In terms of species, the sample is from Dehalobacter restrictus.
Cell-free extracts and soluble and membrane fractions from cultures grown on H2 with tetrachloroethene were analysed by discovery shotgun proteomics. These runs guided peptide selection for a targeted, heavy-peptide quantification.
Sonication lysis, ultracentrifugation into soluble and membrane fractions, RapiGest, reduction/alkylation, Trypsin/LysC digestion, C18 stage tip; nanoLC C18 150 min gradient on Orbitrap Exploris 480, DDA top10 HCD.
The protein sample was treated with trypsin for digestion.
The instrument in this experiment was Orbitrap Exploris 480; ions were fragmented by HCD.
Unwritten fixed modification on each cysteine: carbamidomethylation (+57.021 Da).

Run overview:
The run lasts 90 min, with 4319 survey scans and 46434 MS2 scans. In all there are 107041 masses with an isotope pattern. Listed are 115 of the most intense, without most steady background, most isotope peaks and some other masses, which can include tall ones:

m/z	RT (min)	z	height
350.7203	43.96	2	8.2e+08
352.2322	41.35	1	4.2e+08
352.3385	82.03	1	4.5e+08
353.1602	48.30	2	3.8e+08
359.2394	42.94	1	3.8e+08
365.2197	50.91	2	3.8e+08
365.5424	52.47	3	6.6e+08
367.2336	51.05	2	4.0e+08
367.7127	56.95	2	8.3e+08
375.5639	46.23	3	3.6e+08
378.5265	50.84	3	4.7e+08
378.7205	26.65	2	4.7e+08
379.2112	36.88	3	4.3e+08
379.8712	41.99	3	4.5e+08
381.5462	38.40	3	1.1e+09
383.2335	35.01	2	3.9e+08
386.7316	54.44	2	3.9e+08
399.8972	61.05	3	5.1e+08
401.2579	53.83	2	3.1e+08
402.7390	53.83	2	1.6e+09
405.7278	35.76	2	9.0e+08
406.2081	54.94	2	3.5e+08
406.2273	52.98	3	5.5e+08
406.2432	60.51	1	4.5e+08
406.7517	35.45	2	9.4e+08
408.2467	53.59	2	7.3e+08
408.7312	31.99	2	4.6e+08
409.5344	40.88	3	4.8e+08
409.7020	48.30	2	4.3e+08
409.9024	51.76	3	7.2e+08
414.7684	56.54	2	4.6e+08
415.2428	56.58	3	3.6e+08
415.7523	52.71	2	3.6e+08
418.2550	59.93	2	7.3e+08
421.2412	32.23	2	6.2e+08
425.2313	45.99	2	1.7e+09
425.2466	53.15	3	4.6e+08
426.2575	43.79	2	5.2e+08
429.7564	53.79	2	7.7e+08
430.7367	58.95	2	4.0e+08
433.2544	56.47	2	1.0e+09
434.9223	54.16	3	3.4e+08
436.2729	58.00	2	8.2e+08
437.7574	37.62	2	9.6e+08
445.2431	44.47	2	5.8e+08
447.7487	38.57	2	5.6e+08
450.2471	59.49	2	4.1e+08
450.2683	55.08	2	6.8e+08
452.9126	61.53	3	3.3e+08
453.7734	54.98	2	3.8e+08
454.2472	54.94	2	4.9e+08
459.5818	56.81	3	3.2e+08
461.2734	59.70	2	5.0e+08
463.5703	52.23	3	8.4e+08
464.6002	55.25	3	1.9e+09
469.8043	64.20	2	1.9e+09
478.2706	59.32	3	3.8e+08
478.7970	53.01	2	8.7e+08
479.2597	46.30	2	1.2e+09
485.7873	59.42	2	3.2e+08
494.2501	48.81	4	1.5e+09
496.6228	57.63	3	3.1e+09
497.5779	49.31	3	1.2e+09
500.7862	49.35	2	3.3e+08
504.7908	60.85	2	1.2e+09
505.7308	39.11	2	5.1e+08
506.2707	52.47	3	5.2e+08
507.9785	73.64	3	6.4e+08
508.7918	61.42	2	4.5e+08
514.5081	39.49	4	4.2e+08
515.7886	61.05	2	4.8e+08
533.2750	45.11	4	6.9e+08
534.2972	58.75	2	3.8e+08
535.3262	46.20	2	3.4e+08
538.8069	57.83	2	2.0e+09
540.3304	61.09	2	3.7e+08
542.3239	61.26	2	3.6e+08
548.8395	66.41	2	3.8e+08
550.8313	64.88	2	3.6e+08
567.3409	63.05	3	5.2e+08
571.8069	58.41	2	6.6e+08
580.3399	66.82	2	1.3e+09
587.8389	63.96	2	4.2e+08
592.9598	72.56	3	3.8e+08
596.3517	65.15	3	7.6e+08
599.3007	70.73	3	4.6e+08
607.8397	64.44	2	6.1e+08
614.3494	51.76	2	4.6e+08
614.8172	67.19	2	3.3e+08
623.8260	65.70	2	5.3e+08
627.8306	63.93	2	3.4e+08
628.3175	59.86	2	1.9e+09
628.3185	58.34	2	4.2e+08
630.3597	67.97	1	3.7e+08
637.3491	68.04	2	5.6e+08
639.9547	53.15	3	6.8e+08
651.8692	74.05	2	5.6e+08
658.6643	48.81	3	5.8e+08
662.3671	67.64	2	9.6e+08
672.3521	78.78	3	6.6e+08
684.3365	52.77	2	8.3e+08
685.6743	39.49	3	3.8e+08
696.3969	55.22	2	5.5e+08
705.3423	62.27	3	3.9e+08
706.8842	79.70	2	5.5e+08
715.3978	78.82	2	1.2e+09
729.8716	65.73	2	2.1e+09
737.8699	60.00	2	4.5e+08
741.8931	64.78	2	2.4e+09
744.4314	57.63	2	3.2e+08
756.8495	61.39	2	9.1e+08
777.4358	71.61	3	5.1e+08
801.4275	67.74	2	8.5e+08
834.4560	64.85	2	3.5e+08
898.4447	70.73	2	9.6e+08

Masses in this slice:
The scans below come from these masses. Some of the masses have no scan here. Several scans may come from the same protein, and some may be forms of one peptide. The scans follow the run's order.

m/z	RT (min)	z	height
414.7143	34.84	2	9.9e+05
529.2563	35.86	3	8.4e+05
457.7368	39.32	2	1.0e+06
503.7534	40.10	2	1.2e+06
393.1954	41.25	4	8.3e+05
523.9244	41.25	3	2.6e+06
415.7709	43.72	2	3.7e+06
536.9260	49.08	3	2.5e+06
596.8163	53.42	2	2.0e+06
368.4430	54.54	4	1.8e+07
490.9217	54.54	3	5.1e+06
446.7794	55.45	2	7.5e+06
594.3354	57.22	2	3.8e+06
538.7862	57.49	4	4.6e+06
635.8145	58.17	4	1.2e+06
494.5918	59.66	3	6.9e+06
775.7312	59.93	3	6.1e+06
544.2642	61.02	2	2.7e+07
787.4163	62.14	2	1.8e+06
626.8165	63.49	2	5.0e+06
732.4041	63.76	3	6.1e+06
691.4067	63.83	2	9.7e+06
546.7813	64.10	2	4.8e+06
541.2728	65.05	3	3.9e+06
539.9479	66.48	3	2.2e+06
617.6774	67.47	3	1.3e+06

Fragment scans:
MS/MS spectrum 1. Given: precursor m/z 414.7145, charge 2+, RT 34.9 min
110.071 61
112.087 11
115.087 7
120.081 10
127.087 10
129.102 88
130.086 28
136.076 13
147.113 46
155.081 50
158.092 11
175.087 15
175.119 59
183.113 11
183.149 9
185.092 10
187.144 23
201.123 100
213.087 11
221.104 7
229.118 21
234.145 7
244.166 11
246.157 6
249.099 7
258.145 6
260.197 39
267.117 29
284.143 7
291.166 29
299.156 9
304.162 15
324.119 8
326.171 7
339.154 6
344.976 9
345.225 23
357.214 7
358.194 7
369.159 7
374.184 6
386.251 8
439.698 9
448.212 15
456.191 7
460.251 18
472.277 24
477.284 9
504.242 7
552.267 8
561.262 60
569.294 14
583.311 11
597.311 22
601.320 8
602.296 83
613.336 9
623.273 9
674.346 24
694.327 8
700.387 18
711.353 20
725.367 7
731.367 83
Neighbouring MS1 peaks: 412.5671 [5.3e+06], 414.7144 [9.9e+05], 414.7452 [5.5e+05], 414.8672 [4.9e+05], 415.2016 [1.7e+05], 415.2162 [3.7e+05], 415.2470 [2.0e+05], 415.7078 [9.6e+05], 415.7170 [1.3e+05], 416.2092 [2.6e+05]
Fragment annotation:
  175.119 y1 +R
  304.162 y2 +E
  504.242 y4 +AE
  561.262 y5 +G
  674.346 y6 +I
  731.367 y7 +G
  155.081 b2 +PG
  158.092 y1-NH3
  127.087 a2
  112.087 immonium R-NH3
First choice: PGIGAEER (0.99)
Source protein: Acetyl-coenzyme A carboxylase carboxyl transferase subunit alpha (accA, A0A857DM99)

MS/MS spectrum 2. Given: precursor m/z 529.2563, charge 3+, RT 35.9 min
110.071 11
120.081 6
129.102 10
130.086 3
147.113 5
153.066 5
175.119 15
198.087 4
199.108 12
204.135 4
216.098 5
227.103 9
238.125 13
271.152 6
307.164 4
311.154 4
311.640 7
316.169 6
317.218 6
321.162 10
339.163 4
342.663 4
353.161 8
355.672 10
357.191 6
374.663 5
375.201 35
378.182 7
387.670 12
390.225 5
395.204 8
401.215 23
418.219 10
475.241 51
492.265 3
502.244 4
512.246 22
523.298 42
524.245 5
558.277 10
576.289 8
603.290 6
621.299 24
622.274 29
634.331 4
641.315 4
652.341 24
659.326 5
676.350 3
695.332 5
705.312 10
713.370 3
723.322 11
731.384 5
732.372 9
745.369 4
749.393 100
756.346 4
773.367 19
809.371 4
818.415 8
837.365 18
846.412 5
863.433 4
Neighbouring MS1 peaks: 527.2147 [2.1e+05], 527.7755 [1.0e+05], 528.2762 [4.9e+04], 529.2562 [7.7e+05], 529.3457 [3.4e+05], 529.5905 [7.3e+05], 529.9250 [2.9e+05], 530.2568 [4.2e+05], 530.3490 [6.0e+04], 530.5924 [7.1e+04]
Fragment annotation:
  147.113 y1 +K
  523.298 y4 +GYR
  652.341 y5 +E
  749.393 y6 +P
  375.201 y6^2
  863.433 y7 +N
  271.152 b2 +RN
  418.219 b3 +F
  475.241 b4 +G
  238.125 b4^2
  622.274 b5 +M[Oxidation]
  311.640 b5^2
  723.322 b6 +T
  837.365 b7 +N
  129.102 y1-H2O
  130.086 y1-NH3
  634.331 y5-H2O
  731.384 y6-H2O
  732.372 y6-NH3
  846.412 y7-NH3
  558.277 b5-CH4SO
  659.326 b6-CH4SO
  705.312 b6-H2O
  353.161 b6-H2O^2
  773.367 b7-CH4SO
  390.225 a3
  695.332 a6
  809.371 a7
  198.087 internal TN-H2O
  199.108 internal PE-CO
  216.098 internal TN
  227.103 internal PE
  603.290 internal PEGYR
  120.081 immonium F
First choice: RNFGM[Oxidation]TNPEGYRK (0.99)
Source protein: Acetyl-coenzyme A carboxylase carboxyl transferase subunit alpha (accA, A0A857DM99)

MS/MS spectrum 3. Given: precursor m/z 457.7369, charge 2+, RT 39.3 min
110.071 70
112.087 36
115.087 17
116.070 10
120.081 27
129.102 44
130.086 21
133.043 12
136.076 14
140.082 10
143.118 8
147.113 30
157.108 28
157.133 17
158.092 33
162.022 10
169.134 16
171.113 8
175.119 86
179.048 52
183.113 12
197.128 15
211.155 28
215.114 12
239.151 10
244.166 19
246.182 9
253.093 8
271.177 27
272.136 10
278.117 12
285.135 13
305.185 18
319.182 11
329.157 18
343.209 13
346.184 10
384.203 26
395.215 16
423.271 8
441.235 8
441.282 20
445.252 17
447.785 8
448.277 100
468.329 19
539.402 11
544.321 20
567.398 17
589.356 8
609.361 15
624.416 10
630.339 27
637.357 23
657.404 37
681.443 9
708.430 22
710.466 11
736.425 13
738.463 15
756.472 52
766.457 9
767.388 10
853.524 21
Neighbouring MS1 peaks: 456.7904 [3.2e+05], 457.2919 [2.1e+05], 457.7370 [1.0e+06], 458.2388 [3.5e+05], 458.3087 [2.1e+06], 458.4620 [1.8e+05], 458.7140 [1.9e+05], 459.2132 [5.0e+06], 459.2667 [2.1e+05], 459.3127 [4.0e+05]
Fragment annotation:
  179.048 y1 +C
  278.117 y2 +V
  630.339 y5 +RPV
  384.203 y6^2 +H
  285.135 b2 +FH
  441.235 b3 +R
  637.357 b5 +PV
  319.182 b5^2
  736.425 b6 +V
  609.361 a5
  708.430 a6
  110.071 immonium H
  112.087 immonium R-NH3
  120.081 immonium F
  133.043 immonium C(cam)
First choice: FHRPVVC (0.95)
Source protein: Acetyl-coenzyme A carboxylase carboxyl transferase subunit alpha (accA, A0A857DM99)

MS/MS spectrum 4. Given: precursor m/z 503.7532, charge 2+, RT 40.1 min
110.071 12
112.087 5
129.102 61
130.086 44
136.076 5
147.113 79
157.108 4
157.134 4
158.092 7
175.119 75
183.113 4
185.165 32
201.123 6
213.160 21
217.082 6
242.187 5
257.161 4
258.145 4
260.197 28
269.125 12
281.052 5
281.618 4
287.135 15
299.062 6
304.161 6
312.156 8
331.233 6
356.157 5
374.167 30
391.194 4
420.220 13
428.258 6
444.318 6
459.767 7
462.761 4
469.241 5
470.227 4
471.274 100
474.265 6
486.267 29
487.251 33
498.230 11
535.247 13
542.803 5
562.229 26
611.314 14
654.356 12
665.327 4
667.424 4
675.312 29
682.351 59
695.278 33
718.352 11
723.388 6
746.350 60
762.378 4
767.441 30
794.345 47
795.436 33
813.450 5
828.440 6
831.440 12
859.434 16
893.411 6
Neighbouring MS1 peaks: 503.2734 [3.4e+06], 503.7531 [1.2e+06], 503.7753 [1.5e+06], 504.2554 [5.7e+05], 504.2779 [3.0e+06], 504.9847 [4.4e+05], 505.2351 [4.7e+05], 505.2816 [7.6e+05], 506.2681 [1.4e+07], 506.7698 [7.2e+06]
Fragment annotation:
  175.119 y1 +R
  420.220 y4 +SAS
  535.247 y5 +D
  695.278 y6 +C
  794.345 y7 +V
  893.411 y8 +V
  213.160 b2 +LV
  157.108 y1-H2O
  158.092 y1-NH3
  185.165 a2
  112.087 immonium R-NH3
First choice: LVVCDSASR (0.99)
Source protein: Small ribosomal subunit protein bS16 (rpsP, A0A857DFV0)
Probably co-isolated: RM[Oxidation]EEIALK (2+), giving y1 147.113, y2 260.197, y3 331.233, y4 444.318, b4 562.229, b5 675.312, b6 746.350, b7 859.434

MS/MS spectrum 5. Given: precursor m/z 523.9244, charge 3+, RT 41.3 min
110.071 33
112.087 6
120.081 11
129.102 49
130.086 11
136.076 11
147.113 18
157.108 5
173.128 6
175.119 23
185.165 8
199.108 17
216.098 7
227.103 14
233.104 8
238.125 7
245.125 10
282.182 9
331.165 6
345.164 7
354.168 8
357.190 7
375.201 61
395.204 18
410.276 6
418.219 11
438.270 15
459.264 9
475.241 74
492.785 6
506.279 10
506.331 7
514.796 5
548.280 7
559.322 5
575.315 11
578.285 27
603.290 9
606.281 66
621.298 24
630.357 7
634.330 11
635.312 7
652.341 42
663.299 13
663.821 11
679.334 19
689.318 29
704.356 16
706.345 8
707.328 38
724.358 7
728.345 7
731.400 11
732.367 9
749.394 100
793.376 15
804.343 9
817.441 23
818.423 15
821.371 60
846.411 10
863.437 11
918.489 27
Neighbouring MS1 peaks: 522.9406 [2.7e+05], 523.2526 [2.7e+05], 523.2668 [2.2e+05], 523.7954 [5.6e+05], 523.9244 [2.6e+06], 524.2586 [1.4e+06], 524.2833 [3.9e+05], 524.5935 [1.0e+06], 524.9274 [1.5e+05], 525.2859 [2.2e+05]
Relative to scan 2, this peptide measures about 16.00 Da lighter. Recurring here: that scan's b3, b4, b4^2, y1, y5, y6, y6^2 and y7. Moved by the same mass: that scan's b5 to 606.281, b6 to 707.328, b7 to 821.371.
Fragment annotation:
  147.113 y1 +K
  652.341 y5
  749.394 y6 +P
  375.201 y6^2
  863.437 y7 +N
  418.219 b3 +RNF
  475.241 b4 +G
  238.125 b4^2
  606.281 b5 +M
  707.328 b6 +T
  354.168 b6^2
  821.371 b7 +N
  129.102 y1-H2O
  130.086 y1-NH3
  634.330 y5-H2O
  635.312 y5-NH3
  732.367 y6-NH3
  846.411 y7-NH3
  689.318 b6-H2O
  345.164 b6-H2O^2
  804.343 b7-NH3
  578.285 a5
  679.334 a6
  793.376 a7
  199.108 internal PE-CO
  216.098 internal TN
  227.103 internal PE
  603.290 internal PEGYR
  112.087 immonium R-NH3
  120.081 immonium F
  136.076 immonium Y
First choice: RNFGMTNPEGYRK (0.99)
Source protein: Acetyl-coenzyme A carboxylase carboxyl transferase subunit alpha (accA, A0A857DM99)

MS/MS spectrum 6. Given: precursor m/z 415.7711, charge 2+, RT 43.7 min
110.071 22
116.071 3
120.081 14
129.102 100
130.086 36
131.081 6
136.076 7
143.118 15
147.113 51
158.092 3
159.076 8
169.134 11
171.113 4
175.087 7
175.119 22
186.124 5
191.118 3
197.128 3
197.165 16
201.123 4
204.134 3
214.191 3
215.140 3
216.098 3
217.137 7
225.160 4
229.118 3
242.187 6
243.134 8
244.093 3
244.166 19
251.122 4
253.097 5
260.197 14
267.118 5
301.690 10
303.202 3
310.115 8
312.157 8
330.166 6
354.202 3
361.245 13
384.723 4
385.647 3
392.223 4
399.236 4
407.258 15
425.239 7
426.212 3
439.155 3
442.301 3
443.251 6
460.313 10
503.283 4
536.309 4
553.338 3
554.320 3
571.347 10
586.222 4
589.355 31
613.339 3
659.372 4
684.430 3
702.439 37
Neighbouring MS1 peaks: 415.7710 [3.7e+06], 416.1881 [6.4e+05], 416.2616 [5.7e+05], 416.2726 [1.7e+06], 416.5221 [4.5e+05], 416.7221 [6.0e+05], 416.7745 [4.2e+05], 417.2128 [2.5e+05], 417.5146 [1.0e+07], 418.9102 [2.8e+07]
Fragment annotation:
  147.113 y1 +K
  260.197 y2 +L
  361.245 y3 +T
  460.313 y4 +V
  589.355 y5 +E
  702.439 y6 +I
  242.187 b2 +KI
  571.347 b5 +EVT
  684.430 b6 +L
  129.102 y1-H2O
  130.086 y1-NH3
  442.301 y4-H2O
  225.160 b2-NH3
  354.202 b3-NH3
  553.338 b5-H2O
  554.320 b5-NH3
  214.191 a2
  407.258 prec-NH3^2
  312.157 internal EVT-H2O
  330.166 internal EVT
  443.251 internal IEVT
First choice: KIEVTLK (0.99)
Source protein: Molybdopterin molybdenumtransferase (GQ588_12075, A0A857DML2)

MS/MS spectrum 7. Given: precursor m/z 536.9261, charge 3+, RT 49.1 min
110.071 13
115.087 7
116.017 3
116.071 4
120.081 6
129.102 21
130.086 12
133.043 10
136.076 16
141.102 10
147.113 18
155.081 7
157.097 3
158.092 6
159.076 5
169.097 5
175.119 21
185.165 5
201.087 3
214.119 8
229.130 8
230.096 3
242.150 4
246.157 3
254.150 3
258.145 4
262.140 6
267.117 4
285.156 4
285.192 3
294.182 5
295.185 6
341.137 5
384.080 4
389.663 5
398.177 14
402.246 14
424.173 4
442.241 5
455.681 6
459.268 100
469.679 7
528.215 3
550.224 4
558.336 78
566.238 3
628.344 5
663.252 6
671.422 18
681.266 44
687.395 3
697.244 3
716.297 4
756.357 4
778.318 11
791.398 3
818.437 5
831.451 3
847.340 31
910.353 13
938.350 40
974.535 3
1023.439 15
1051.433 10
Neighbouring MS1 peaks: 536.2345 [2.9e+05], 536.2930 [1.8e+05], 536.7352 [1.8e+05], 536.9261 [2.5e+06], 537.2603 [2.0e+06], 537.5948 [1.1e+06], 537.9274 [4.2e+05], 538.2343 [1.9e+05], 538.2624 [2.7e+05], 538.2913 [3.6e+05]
Fragment annotation:
  175.119 y1 +R
  246.157 y2 +A
  402.246 y4 +GV
  459.268 y5 +G
  558.336 y6 +V
  671.422 y7 +I
  831.451 y8 +C
  566.238 b4
  681.266 b5 +D
  341.137 b5^2
  778.318 b6 +P
  389.663 b6^2
  938.350 b7 +C
  469.679 b7^2
  1051.433 b8 +I
  158.092 y1-NH3
  229.130 y2-NH3
  442.241 y5-NH3
  663.252 b5-H2O
  267.117 a2
  910.353 a7
  1023.439 a8
  129.102 internal VG-CO
  157.097 internal VG
  214.119 internal VGG
  285.156 internal GGVA
  550.224 internal YRDD
  133.043 immonium C(cam)
  136.076 immonium Y
First choice: MYRDDPCIVGGVAR (0.99)
Source protein: Acetyl-coenzyme A carboxylase carboxyl transferase subunit alpha (accA, A0A857DM99)

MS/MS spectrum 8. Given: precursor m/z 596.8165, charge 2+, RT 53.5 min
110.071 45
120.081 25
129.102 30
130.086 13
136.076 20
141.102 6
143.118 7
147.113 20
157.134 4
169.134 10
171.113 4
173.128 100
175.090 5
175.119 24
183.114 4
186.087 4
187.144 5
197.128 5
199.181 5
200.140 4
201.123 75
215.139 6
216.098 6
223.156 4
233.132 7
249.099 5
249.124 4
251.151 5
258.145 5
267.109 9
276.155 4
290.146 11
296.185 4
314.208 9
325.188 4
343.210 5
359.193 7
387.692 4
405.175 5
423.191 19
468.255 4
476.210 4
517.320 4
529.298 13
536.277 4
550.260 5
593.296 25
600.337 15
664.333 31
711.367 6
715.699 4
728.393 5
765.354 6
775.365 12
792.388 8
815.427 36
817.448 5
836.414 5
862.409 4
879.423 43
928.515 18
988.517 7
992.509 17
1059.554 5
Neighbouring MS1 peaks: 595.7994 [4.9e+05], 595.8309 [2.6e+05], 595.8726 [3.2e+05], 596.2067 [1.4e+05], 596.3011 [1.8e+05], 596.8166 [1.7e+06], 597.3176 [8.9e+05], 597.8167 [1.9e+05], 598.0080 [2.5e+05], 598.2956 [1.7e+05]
Fragment annotation:
  147.113 y1 +K
  276.155 y2 +E
  423.191 y3 +M[Oxidation]
  536.277 y4 +I
  593.296 y5 +G
  664.333 y6 +A
  792.388 y7 +Q
  879.423 y8 +S
  992.509 y9 +L
  201.123 b2 +SL
  314.208 b3 +L
  529.298 b5 +SQ
  600.337 b6 +A
  129.102 y1-H2O
  130.086 y1-NH3
  258.145 y2-H2O
  359.193 y3-CH4SO
  728.393 y7-CH4SO
  775.365 y7-NH3
  387.692 y7-H2O^2
  815.427 y8-CH4SO
  928.515 y9-CH4SO
  183.114 b2-H2O
  173.128 a2
  143.118 internal GI-CO
  171.113 internal GI
  216.098 internal SQ
First choice: SLLSQAGIM[Oxidation]EK (0.99)
Source protein: Small ribosomal subunit protein bS16 (rpsP, A0A857DFV0)

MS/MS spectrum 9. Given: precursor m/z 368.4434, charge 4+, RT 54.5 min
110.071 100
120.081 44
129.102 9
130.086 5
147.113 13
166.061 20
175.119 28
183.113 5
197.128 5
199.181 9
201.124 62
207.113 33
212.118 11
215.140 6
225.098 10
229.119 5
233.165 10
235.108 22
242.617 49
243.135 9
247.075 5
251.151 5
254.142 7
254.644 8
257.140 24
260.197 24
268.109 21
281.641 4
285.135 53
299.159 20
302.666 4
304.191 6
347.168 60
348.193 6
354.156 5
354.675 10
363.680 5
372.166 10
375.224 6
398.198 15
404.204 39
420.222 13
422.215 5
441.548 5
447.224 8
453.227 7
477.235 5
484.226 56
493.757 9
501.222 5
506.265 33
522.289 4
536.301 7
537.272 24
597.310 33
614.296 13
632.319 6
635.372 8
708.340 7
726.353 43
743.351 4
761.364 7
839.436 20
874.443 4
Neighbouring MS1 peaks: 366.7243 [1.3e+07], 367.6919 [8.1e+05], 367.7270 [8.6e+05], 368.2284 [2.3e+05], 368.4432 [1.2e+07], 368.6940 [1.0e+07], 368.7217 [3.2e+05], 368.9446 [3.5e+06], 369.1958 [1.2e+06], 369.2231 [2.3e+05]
Fragment annotation:
  175.119 y1 +R
  347.168 y3 +GD
  484.226 y4 +H
  242.617 y4^2
  597.310 y5 +L
  299.159 y5^2
  726.353 y6 +E
  363.680 y6^2
  839.436 y7 +I
  420.222 y7^2
  493.757 y8^2 +F
  537.272 y9^2 +S
  404.204 y10^3 +H
  453.227 y11^3 +F
  632.319 b5
  874.443 b7 +IE
  708.340 y6-H2O
  354.675 y6-H2O^2
  233.165 a2
  207.113 internal SF-CO
  215.140 internal IE-CO
  225.098 internal HS
  235.108 internal SF
  243.135 internal IE
  251.151 internal LH
  257.140 internal FH-CO
  285.135 internal FH
  348.193 internal SFI
  354.156 internal FHS-H2O
  372.166 internal FHS
  477.235 internal SFIE
  110.071 immonium H
  120.081 immonium F
First choice: IFHSFIELHGDR (0.99)
Source protein: Acetyl-coenzyme A carboxylase carboxyl transferase subunit alpha (accA, A0A857DM99)

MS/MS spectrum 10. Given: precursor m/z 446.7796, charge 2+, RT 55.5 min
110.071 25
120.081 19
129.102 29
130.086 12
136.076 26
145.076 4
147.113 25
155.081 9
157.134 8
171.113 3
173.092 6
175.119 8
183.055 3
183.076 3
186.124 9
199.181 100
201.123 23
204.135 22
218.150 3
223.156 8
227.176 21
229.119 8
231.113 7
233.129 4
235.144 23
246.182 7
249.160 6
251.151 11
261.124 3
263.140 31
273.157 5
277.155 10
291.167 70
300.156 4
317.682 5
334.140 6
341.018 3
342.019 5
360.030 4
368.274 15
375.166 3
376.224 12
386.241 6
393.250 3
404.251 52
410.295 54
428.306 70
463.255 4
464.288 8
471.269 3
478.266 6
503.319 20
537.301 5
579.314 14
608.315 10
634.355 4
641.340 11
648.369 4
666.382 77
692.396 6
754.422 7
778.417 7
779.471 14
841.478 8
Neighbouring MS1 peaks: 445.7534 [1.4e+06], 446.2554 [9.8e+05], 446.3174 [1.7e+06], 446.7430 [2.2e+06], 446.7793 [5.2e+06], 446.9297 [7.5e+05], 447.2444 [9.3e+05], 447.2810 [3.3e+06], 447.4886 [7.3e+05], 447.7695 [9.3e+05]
Fragment annotation:
  147.113 y1 +K
  204.135 y2 +G
  291.167 y3 +S
  404.251 y4 +L
  503.319 y5 +V
  666.382 y6 +Y
  779.471 y7 +I
  227.176 b2 +II
  129.102 y1-H2O
  130.086 y1-NH3
  186.124 y2-H2O
  273.157 y3-H2O
  386.241 y4-H2O
  648.369 y6-H2O
  199.181 a2
  201.123 internal LS
  235.144 internal YV-CO
  249.160 internal IY-CO
  263.140 internal YV
  277.155 internal IY
  376.224 internal IYV
  463.255 internal YVLS
  136.076 immonium Y
First choice: IIYVLSGK (0.50); or LIYVLSGK (0.50)
The I/L forms fit the peaks equally well.
Source protein: Cyclic nucleotide-binding domain-containing protein (GQ588_04305, A0A857DGH6)

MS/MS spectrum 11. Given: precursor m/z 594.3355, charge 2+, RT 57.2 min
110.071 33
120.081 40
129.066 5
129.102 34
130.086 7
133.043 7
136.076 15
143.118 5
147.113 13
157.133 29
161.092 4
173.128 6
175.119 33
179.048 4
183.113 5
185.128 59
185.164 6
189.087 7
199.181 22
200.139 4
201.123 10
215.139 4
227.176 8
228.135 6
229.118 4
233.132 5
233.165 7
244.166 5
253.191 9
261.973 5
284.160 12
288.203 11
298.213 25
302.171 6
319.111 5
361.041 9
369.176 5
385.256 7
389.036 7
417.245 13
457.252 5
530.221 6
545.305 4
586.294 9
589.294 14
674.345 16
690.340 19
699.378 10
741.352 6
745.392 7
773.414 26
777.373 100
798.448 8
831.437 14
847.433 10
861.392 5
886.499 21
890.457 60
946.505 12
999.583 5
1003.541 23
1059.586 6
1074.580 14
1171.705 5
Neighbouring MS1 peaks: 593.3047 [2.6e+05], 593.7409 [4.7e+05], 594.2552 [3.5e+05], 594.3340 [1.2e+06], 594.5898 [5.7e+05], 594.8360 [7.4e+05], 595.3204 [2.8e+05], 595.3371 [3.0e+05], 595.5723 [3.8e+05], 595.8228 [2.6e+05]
Fragment annotation:
  175.119 y1 +R
  288.203 y2 +L
  417.245 y3 +E
  589.294 y5 +GD
  690.340 y6 +T
  777.373 y7 +S
  890.457 y8 +I
  1003.541 y9 +I
  1074.580 y10 +A
  185.128 b2 +IA
  298.213 b3 +I
  157.133 a2
  161.092 internal ST-CO
  173.128 internal IS-CO
  183.113 internal IS-H2O
  189.087 internal ST
  199.181 internal II-CO
  201.123 internal IS
  227.176 internal II
  284.160 internal IST-H2O
  302.171 internal IST
First choice: IAIISTGDELR (0.99)
Source protein: Molybdopterin molybdenumtransferase (GQ588_12075, A0A857DML2)

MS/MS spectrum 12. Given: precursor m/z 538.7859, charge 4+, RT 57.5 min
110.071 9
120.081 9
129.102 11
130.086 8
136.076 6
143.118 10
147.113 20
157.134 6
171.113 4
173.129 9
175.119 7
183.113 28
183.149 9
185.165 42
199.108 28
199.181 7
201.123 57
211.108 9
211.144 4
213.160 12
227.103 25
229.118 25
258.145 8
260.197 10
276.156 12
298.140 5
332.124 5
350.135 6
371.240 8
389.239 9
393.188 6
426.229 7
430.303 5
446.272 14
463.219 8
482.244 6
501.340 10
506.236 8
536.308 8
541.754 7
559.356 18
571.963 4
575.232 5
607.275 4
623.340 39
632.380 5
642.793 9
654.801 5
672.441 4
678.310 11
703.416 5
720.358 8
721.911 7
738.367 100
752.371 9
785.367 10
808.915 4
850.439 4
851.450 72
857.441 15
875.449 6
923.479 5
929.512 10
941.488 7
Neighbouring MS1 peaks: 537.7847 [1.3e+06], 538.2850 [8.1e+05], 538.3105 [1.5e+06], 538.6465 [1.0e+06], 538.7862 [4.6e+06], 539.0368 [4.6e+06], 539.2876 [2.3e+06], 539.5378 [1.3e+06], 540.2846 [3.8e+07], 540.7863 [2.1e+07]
Fragment annotation:
  147.113 y1 +K
  260.197 y2 +I
  430.303 y4 +AV
  501.340 y5 +A
  632.380 y6 +M
  703.416 y7 +A
  929.512 y9 +PE
  752.371 y15^2
  808.915 y16^2 +L
  857.441 y17^2 +P
  571.963 y17^3
  213.160 b2 +VL
  536.308 b5 +PEP
  129.102 y1-H2O
  130.086 y1-NH3
  185.165 a2
  298.140 internal PEA
  110.071 immonium H
First choice: VLPEPLGGAHHDPEAMAAVIK (0.99)
Source protein: Acetyl-coenzyme A carboxylase carboxyl transferase subunit alpha (accA, A0A857DM99)

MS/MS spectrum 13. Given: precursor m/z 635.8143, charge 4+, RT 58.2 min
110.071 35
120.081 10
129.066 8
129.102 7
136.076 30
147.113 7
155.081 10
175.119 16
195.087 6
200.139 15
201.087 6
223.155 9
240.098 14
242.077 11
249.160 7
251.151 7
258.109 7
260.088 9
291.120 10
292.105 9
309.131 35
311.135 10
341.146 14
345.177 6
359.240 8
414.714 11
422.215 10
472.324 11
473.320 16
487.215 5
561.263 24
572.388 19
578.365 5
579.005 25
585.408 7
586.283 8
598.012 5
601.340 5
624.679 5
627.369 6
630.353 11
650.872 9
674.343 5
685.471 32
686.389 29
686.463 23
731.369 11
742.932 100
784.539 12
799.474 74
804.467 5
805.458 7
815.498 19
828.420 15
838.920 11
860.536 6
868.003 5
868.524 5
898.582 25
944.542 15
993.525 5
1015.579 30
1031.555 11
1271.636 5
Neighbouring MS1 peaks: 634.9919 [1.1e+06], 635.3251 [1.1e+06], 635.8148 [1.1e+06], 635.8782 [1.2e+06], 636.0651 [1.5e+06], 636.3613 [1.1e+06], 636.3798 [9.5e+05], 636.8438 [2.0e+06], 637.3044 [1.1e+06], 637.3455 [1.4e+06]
Compared with scan 1, the neutral mass is about 1711.81 Da heavier. The peaks in common include scan 1's y1, y5, y6 and y7.
Fragment annotation:
  175.119 y1 +R
  561.263 y5
  674.343 y6 +I
  731.369 y7 +G
  828.420 y8 +P
  414.714 y8^2
  1271.636 b10
  487.215 y4-NH3
  110.071 immonium H
  120.081 immonium F
First choice: FHRPVVCFIDTPGADPGIGAEER (0.90)
Source protein: Acetyl-coenzyme A carboxylase carboxyl transferase subunit alpha (accA, A0A857DM99)
Probably co-isolated: NGHILALRPEFTTPIAR (3+), giving b3 309.131, y3 359.240, b4 422.215, y7 805.458, y9 1031.555

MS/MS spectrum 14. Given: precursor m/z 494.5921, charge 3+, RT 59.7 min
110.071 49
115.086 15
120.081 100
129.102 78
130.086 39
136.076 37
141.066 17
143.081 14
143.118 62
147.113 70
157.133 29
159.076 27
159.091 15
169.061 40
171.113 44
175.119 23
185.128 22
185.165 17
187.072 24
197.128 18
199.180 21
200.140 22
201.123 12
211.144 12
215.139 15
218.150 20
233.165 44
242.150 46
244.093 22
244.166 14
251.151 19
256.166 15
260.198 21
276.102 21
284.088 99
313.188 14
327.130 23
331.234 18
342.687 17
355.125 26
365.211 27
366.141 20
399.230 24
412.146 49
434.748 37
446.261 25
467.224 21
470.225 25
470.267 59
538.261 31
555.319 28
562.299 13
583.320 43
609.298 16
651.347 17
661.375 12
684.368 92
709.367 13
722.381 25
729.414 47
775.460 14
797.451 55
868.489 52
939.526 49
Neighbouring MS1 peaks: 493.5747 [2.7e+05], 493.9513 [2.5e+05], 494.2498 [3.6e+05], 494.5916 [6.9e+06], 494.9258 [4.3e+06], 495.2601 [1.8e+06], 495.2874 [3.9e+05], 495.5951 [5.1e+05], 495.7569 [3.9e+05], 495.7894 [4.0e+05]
Fragment annotation:
  147.113 y1 +K
  218.150 y2 +A
  331.234 y3 +L
  446.261 y4 +D
  583.320 y5 +H
  684.368 y6 +T
  342.687 y6^2
  797.451 y7 +L
  399.230 y7^2
  868.489 y8 +A
  434.748 y8^2
  939.526 y9 +A
  470.267 y9^2
  555.319 y11^2 +GL
  187.072 b2 +EG
  129.102 y1-H2O
  130.086 y1-NH3
  200.140 y2-H2O
  201.123 y2-NH3
  169.061 b2-H2O
  284.088 b3-H2O
  355.125 b4-H2O
  412.146 b5-H2O
  159.076 a2
  115.086 internal AA-CO
  143.081 internal AA
  143.118 internal GL-CO
  157.133 internal LA-CO
  171.113 internal GL
  185.128 internal LA
  197.128 internal LT-H2O
  215.139 internal LT
  242.150 internal AGL
  244.093 internal GDA
  256.166 internal LAA
  313.188 internal AGLA
  467.224 internal LTHD
  110.071 immonium H
First choice: EGDAGLAALTHDLAK (0.99)
Source protein: bis(5'-nucleosyl)-tetraphosphatase (symmetrical) (GQ588_03125, A0A857DEM6)

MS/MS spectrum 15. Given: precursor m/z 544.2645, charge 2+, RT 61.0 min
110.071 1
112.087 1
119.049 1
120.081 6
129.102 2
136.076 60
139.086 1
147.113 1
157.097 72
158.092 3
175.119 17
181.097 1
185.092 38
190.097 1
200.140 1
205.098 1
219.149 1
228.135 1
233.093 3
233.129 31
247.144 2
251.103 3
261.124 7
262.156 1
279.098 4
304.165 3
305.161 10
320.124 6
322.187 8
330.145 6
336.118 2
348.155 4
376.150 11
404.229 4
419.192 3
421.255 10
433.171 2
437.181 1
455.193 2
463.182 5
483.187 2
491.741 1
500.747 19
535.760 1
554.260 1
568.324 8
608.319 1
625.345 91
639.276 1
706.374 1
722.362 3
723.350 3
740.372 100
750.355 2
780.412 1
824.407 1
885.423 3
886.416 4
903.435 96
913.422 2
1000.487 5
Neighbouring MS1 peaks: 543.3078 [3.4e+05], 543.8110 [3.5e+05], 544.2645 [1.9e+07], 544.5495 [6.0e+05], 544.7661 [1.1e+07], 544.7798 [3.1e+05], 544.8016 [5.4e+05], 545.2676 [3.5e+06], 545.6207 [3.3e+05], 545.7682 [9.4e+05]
Fragment annotation:
  175.119 y1 +R
  322.187 y2 +F
  421.255 y3 +V
  568.324 y4 +F
  625.345 y5 +G
  740.372 y6 +D
  903.435 y7 +Y
  1000.487 y8 +P
  500.747 y8^2
  185.092 b2 +SP
  348.155 b3 +Y
  463.182 b4 +D
  158.092 y1-NH3
  305.161 y2-NH3
  404.229 y3-NH3
  608.319 y5-NH3
  722.362 y6-H2O
  723.350 y6-NH3
  885.423 y7-H2O
  886.416 y7-NH3
  491.741 y8-H2O^2
  330.145 b3-H2O
  157.097 a2
  205.098 internal GF
  219.149 internal FV-CO
  233.129 internal PY-CO
  247.144 internal FV
  251.103 internal YD-CO
  261.124 internal PY
  279.098 internal YD
  304.165 internal GFV
  320.124 internal DGF
  336.118 internal YDG
  376.150 internal PYD
  419.192 internal DGFV
  433.171 internal PYDG
  483.187 internal YDGF
  112.087 immonium R-NH3
  120.081 immonium F
  136.076 immonium Y
First choice: SPYDGFVFR (0.99)
Source protein: Molybdopterin molybdenumtransferase (GQ588_12075, A0A857DML2)

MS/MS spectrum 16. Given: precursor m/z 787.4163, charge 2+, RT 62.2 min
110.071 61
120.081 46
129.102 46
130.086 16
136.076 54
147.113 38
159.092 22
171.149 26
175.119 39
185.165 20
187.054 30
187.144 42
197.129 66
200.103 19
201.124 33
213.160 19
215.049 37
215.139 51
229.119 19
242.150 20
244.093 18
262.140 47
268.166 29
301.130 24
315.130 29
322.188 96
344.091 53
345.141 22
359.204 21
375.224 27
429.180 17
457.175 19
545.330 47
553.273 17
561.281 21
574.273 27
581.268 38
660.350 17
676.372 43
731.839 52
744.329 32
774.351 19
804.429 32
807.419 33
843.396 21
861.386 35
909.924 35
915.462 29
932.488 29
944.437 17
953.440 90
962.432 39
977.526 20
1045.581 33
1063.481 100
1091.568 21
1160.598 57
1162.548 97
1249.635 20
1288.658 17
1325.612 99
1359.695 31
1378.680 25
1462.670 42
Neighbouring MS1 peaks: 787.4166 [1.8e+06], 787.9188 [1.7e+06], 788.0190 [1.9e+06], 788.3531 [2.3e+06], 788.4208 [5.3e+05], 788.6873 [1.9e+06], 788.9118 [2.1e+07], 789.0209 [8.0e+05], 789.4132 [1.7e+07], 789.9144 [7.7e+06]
Fragment annotation:
  147.113 y1 +K
  262.140 y2 +D
  375.224 y3 +I
  545.330 y5 +GL
  676.372 y6 +M
  804.429 y7 +Q
  932.488 y8 +Q
  1045.581 y9 +L
  1160.598 y10 +D
  1288.658 y11 +Q
  1359.695 y12 +A
  215.139 b2 +IT
  129.102 y1-H2O
  130.086 y1-NH3
  915.462 y8-NH3
  197.129 b2-H2O
  268.166 b3-H2O
  187.144 a2
  315.130 internal AQD
First choice: ITAQDLQQMGLIDK (0.99)
Source protein: Acetyl-coenzyme A carboxylase carboxyl transferase subunit alpha (accA, A0A857DM99)

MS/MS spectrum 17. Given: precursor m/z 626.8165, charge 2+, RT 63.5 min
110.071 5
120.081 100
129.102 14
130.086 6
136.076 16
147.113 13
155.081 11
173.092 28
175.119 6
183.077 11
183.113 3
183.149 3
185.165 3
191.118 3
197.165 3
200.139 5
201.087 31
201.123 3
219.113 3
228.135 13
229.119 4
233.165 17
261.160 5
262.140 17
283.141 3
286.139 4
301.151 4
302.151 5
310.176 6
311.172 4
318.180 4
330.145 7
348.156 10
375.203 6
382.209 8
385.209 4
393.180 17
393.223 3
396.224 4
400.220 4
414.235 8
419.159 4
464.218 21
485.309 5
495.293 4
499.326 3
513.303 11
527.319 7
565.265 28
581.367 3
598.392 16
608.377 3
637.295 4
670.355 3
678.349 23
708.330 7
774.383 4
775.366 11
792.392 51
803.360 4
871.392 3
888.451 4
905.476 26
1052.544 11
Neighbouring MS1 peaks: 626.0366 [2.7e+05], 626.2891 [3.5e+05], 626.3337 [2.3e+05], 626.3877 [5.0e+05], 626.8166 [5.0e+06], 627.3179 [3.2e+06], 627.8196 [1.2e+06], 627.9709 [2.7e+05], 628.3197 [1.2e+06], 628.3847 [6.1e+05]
Fragment annotation:
  147.113 y1 +K
  262.140 y2 +D
  393.180 y3 +M
  464.218 y4 +A
  565.265 y5 +T
  678.349 y6 +L
  792.392 y7 +N
  905.476 y8 +L
  1052.544 y9 +F
  201.087 b2 +EA
  348.156 b3 +F
  129.102 y1-H2O
  130.086 y1-NH3
  774.383 y7-H2O
  775.366 y7-NH3
  888.451 y8-NH3
  183.077 b2-H2O
  330.145 b3-H2O
  670.355 b6-H2O
  173.092 a2
  191.118 internal AF-CO
  200.139 internal LN-CO
  219.113 internal AF
  228.135 internal LN
  233.165 internal FL-CO
  261.160 internal FL
  375.203 internal FLN
  400.220 internal NLTA
  419.159 internal TAMD
  120.081 immonium F
First choice: EAFLNLTAMDK (0.99)
Source protein: Acetyl-coenzyme A carboxylase carboxyl transferase subunit alpha (accA, A0A857DM99)

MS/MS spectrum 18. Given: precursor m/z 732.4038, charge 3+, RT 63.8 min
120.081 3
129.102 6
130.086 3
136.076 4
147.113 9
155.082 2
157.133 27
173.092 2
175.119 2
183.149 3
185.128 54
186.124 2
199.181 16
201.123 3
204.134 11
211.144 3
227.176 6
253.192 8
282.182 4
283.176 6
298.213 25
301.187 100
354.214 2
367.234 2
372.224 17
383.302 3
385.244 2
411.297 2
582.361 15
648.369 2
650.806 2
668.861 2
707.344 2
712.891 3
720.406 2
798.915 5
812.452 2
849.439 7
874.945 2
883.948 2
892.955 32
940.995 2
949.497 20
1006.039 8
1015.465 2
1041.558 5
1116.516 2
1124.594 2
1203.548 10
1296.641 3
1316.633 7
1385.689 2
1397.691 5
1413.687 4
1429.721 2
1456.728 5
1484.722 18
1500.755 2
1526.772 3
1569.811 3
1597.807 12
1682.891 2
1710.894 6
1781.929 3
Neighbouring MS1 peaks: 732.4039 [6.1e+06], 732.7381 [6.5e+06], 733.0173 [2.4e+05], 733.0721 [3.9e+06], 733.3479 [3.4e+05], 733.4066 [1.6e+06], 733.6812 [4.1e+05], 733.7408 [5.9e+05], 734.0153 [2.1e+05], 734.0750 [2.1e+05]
Fragment annotation:
  147.113 y1 +K
  204.134 y2 +G
  301.187 y3 +P
  372.224 y4 +A
  582.361 y6 +PL
  812.452 y8 +TE
  648.369 y12^2
  712.891 y13^2 +E
  798.915 y15^2 +GD
  849.439 y16^2 +T
  892.955 y17^2 +S
  949.497 y18^2 +I
  1006.039 y19^2 +I
  1041.558 y20^2 +A
  185.128 b2 +IA
  298.213 b3 +I
  411.297 b4 +I
  1710.894 b16
  129.102 y1-H2O
  130.086 y1-NH3
  186.124 y2-H2O
  283.176 y3-H2O
  354.214 y4-H2O
  883.948 y17-H2O^2
  157.133 a2
  383.302 a4
  1682.891 a16
  155.082 internal PG
  183.149 internal PL-CO
  199.181 internal II-CO
  201.123 internal IS
  211.144 internal PL
  227.176 internal II
  282.182 internal PLA
  385.244 internal AIIS
First choice: IAIISTGDELRDVTEPLAPGK (0.99)
Source protein: Molybdopterin molybdenumtransferase (GQ588_12075, A0A857DML2)

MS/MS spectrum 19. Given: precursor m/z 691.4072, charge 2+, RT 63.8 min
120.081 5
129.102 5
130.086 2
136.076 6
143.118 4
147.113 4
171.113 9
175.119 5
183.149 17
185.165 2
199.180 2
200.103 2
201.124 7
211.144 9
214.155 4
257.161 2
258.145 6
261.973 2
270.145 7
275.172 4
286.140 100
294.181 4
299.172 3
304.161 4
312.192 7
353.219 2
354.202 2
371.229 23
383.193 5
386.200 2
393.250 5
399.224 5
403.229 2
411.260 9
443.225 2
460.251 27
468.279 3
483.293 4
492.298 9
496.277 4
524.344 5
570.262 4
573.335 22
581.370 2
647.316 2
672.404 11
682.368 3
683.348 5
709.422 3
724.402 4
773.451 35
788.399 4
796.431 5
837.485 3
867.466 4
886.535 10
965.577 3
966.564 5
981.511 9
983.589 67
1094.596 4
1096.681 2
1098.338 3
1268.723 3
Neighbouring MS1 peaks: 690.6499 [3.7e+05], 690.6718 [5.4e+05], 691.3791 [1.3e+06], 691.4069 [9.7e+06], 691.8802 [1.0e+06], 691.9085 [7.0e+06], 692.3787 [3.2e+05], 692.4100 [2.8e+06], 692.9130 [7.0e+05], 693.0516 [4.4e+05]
Fragment annotation:
  147.113 y1 +K
  275.172 y2 +Q
  403.229 y3 +Q
  460.251 y4 +G
  573.335 y5 +I
  672.404 y6 +V
  773.451 y7 +T
  886.535 y8 +I
  983.589 y9 +P
  492.298 y9^2
  1096.681 y10 +L
  1268.723 y12 +GD
  171.113 b2 +LG
  286.140 b3 +D
  399.224 b4 +L
  496.277 b5 +P
  129.102 y1-H2O
  130.086 y1-NH3
  257.161 y2-H2O
  386.200 y3-NH3
  443.225 y4-NH3
  965.577 y9-H2O
  966.564 y9-NH3
  483.293 y9-H2O^2
  143.118 a2
  258.145 a3
  371.229 a4
  468.279 a5
  183.149 internal LP-CO
  201.124 internal TV
  211.144 internal LP
  294.181 internal PIT-H2O
  299.172 internal IGQ
  312.192 internal PIT
  383.193 internal GDLP
  411.260 internal PITV
  524.344 internal PITVI
First choice: LGDLPITVIGQQK (0.99)
Source protein: Acetyl-coenzyme A carboxylase carboxyl transferase subunit alpha (accA, A0A857DM99)

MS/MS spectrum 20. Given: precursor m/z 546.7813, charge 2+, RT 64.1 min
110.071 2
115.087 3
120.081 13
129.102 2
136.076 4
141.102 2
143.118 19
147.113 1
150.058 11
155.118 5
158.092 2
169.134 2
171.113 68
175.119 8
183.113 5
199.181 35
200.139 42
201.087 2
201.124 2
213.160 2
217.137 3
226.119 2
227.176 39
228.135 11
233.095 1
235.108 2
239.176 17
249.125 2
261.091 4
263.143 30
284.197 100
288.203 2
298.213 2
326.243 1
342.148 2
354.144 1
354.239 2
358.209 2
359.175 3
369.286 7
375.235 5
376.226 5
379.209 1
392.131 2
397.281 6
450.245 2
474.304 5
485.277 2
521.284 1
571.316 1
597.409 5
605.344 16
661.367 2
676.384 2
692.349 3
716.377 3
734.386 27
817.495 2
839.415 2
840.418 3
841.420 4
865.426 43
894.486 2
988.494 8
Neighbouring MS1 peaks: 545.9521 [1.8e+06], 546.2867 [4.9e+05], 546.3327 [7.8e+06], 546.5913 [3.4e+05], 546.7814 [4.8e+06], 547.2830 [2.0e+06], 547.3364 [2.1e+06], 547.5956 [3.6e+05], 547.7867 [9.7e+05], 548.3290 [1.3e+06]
Fragment annotation:
  175.119 y1 +R
  288.203 y2 +L
  375.235 y3 +S
  474.304 y4 +V
  605.344 y5 +M
  734.386 y6 +E
  865.426 y7 +M
  228.135 b2 +NL
  359.175 b3 +M
  158.092 y1-NH3
  358.209 y3-NH3
  716.377 y6-H2O
  342.148 b3-NH3
  200.139 a2
  392.131 internal MEM
First choice: NLMEMVSLR (0.99)
Source protein: Acetyl-coenzyme A carboxylase carboxyl transferase subunit alpha (accA, A0A857DM99)

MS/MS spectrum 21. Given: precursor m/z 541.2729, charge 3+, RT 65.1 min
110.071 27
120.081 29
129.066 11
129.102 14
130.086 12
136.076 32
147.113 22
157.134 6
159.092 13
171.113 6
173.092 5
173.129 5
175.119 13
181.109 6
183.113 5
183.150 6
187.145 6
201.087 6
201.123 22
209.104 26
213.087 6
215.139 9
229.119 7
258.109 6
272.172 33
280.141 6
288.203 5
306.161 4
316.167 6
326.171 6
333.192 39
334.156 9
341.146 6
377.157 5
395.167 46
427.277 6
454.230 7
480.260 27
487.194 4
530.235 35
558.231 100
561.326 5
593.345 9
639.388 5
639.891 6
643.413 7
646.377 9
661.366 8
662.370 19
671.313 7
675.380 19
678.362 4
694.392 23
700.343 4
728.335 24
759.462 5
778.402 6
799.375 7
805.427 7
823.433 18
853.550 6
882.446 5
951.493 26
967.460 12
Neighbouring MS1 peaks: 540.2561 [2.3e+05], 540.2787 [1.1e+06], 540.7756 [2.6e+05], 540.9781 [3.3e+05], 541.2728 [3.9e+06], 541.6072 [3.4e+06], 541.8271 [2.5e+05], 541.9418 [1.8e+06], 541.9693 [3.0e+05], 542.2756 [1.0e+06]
Fragment annotation:
  147.113 y1 +K
  333.192 y2 +W
  480.260 y3 +F
  593.345 y4 +L
  694.392 y5 +T
  823.433 y6 +E
  951.493 y8 +GA
  209.104 b2 +HA
  280.141 b3 +A
  395.167 b4 +D
  558.231 b5 +Y
  671.313 b6 +L
  728.335 b7 +G
  799.375 b8 +A
  129.102 y1-H2O
  130.086 y1-NH3
  316.167 y2-NH3
  805.427 y6-H2O
  377.157 b4-H2O
  181.109 a2
  530.235 a5
  700.343 a7
  129.066 internal GA
  171.113 internal LG
  173.092 internal AE-CO
  187.145 internal TL-CO
  201.087 internal AE
  215.139 internal TL
  258.109 internal AAD
  306.161 internal FW-CO
  334.156 internal FW
  110.071 immonium H
  120.081 immonium F
  136.076 immonium Y
  159.092 immonium W
First choice: HAADYLGAETLFWK (0.99)
Source protein: Molybdopterin molybdenumtransferase (GQ588_12075, A0A857DML2)

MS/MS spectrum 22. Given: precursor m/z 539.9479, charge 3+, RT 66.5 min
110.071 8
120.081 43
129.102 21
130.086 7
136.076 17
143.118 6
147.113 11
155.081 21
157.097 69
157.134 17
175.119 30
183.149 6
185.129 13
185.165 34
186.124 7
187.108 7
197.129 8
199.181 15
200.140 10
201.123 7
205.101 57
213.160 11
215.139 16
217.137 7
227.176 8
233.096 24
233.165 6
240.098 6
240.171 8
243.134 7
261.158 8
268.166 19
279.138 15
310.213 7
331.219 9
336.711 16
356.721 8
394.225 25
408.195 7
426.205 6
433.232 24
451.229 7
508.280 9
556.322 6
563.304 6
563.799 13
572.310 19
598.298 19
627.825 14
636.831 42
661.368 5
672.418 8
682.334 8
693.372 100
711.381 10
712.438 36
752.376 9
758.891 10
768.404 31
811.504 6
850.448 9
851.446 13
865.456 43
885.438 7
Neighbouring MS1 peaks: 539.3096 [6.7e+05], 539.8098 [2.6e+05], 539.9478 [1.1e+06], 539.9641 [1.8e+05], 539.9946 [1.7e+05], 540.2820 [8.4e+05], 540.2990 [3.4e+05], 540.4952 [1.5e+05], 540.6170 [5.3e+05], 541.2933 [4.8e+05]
Fragment annotation:
  175.119 y1 +R
  331.219 y2 +R
  672.418 y5 +VLE
  336.711 y5^2
  394.225 y6^2 +D
  508.280 y8^2 +LD
  572.310 y9^2 +Q
  636.831 y10^2 +E
  693.372 y11^2 +L
  758.891 y12^2 +M
  233.096 b2 +TM
  556.322 y4-NH3
  885.438 y7-NH3
  563.304 y9-H2O^2
  563.799 y9-NH3^2
  627.825 y10-H2O^2
  205.101 a2
First choice: TMLEQLDDVLERR (0.99)
Source protein: Acetyl-coenzyme A carboxylase carboxyl transferase subunit alpha (accA, A0A857DM99)

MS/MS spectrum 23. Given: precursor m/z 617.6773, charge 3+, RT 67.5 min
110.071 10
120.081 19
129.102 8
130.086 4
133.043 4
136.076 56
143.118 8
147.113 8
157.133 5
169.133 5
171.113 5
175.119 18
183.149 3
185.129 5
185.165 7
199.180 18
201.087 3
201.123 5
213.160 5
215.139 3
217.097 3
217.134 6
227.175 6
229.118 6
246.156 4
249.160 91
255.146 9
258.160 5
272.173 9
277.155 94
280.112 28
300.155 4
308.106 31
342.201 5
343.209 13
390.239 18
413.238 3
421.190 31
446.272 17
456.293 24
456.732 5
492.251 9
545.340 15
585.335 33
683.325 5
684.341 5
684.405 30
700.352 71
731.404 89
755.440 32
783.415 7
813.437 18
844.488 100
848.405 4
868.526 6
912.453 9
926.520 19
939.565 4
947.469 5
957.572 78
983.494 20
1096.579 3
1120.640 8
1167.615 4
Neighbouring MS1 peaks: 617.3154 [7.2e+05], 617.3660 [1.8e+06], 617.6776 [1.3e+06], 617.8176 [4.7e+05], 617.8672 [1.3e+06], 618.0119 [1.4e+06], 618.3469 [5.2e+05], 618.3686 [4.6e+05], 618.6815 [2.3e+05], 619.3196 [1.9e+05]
Fragment annotation:
  175.119 y1 +R
  272.173 y2 +P
  343.209 y3 +A
  456.293 y4 +L
  585.335 y5 +E
  684.405 y6 +V
  755.440 y7 +A
  868.526 y8 +L
  939.565 y9 +A
  684.341 b6
  783.415 b7 +V
  912.453 b8 +E
  456.732 b8^2
  983.494 b9 +A
  492.251 b9^2
  1096.579 b10 +L
  1167.615 b11 +A
  255.146 y2-NH3
  300.155 internal VEA
  342.201 internal VEL
  413.238 internal VEAL
  110.071 immonium H
  120.081 immonium F
First choice: FQHTLGVEALAVELAPR (0.99)
Source protein: bis(5'-nucleosyl)-tetraphosphatase (symmetrical) (GQ588_03125, A0A857DEM6)

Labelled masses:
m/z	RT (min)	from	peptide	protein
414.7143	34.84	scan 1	PGIGAEER	accA
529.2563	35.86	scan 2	RNFGM[Oxidation]TNPEGYRK	accA
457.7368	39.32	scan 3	FHRPVVC	accA
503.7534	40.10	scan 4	LVVCDSASR	rpsP
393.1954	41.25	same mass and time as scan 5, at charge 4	RNFGMTNPEGYRK	accA
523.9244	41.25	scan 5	RNFGMTNPEGYRK	accA
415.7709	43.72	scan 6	KIEVTLK	Molybdopterin molybdenumtransferase (A0A857DML2)
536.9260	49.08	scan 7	MYRDDPCIVGGVAR	accA
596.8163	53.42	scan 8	SLLSQAGIM[Oxidation]EK	rpsP
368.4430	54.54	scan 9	IFHSFIELHGDR	accA
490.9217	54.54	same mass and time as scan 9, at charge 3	IFHSFIELHGDR	accA
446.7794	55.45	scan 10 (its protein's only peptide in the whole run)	IIYVLSGK (I or L uncertain)	Cyclic nucleotide-binding domain-containing protein (A0A857DGH6) (rests on one peptide)
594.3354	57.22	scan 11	IAIISTGDELR	Molybdopterin molybdenumtransferase (A0A857DML2)
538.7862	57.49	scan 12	VLPEPLGGAHHDPEAMAAVIK	accA
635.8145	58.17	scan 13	FHRPVVCFIDTPGADPGIGAEER	accA
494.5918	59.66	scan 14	EGDAGLAALTHDLAK	bis(5'-nucleosyl)-tetraphosphatase (symmetrical) (A0A857DEM6)
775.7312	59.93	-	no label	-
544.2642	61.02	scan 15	SPYDGFVFR	Molybdopterin molybdenumtransferase (A0A857DML2)
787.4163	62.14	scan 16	ITAQDLQQMGLIDK	accA
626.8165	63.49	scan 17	EAFLNLTAMDK	accA
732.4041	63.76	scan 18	IAIISTGDELRDVTEPLAPGK	Molybdopterin molybdenumtransferase (A0A857DML2)
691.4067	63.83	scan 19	LGDLPITVIGQQK	accA
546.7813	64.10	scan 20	NLMEMVSLR	accA
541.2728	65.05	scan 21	HAADYLGAETLFWK	Molybdopterin molybdenumtransferase (A0A857DML2)
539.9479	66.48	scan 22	TMLEQLDDVLERR	accA
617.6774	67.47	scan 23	FQHTLGVEALAVELAPR	bis(5'-nucleosyl)-tetraphosphatase (symmetrical) (A0A857DEM6)

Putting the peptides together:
- Scans 1, 2, 3, 5, 7, 9, 12, 13, 16, 17, 19, 20 and 22: 12 peptides of Acetyl-coenzyme A carboxylase carboxyl transferase subunit alpha (accA, A0A857DM99). These scans cover residues 46-56, 75-113, 123-135, 146-168, 177-185, 246-280 and 290-302 of its 314 residues.
- Scans 4 and 8: 2 peptides of Small ribosomal subunit protein bS16 (rpsP, A0A857DFV0). These scans cover residues 20-28 and 72-82 of its 87 residues.
- Scans 6, 11, 15, 18 and 21: 5 peptides of Molybdopterin molybdenumtransferase (GQ588_12075, A0A857DML2). These scans cover residues 52-60, 181-201, 264-277 and 331-337 of its 405 residues.
- Scans 14 and 23: 2 peptides of bis(5'-nucleosyl)-tetraphosphatase (symmetrical) (GQ588_03125, A0A857DEM6). These scans cover residues 21-37 and 42-56 of its 194 residues.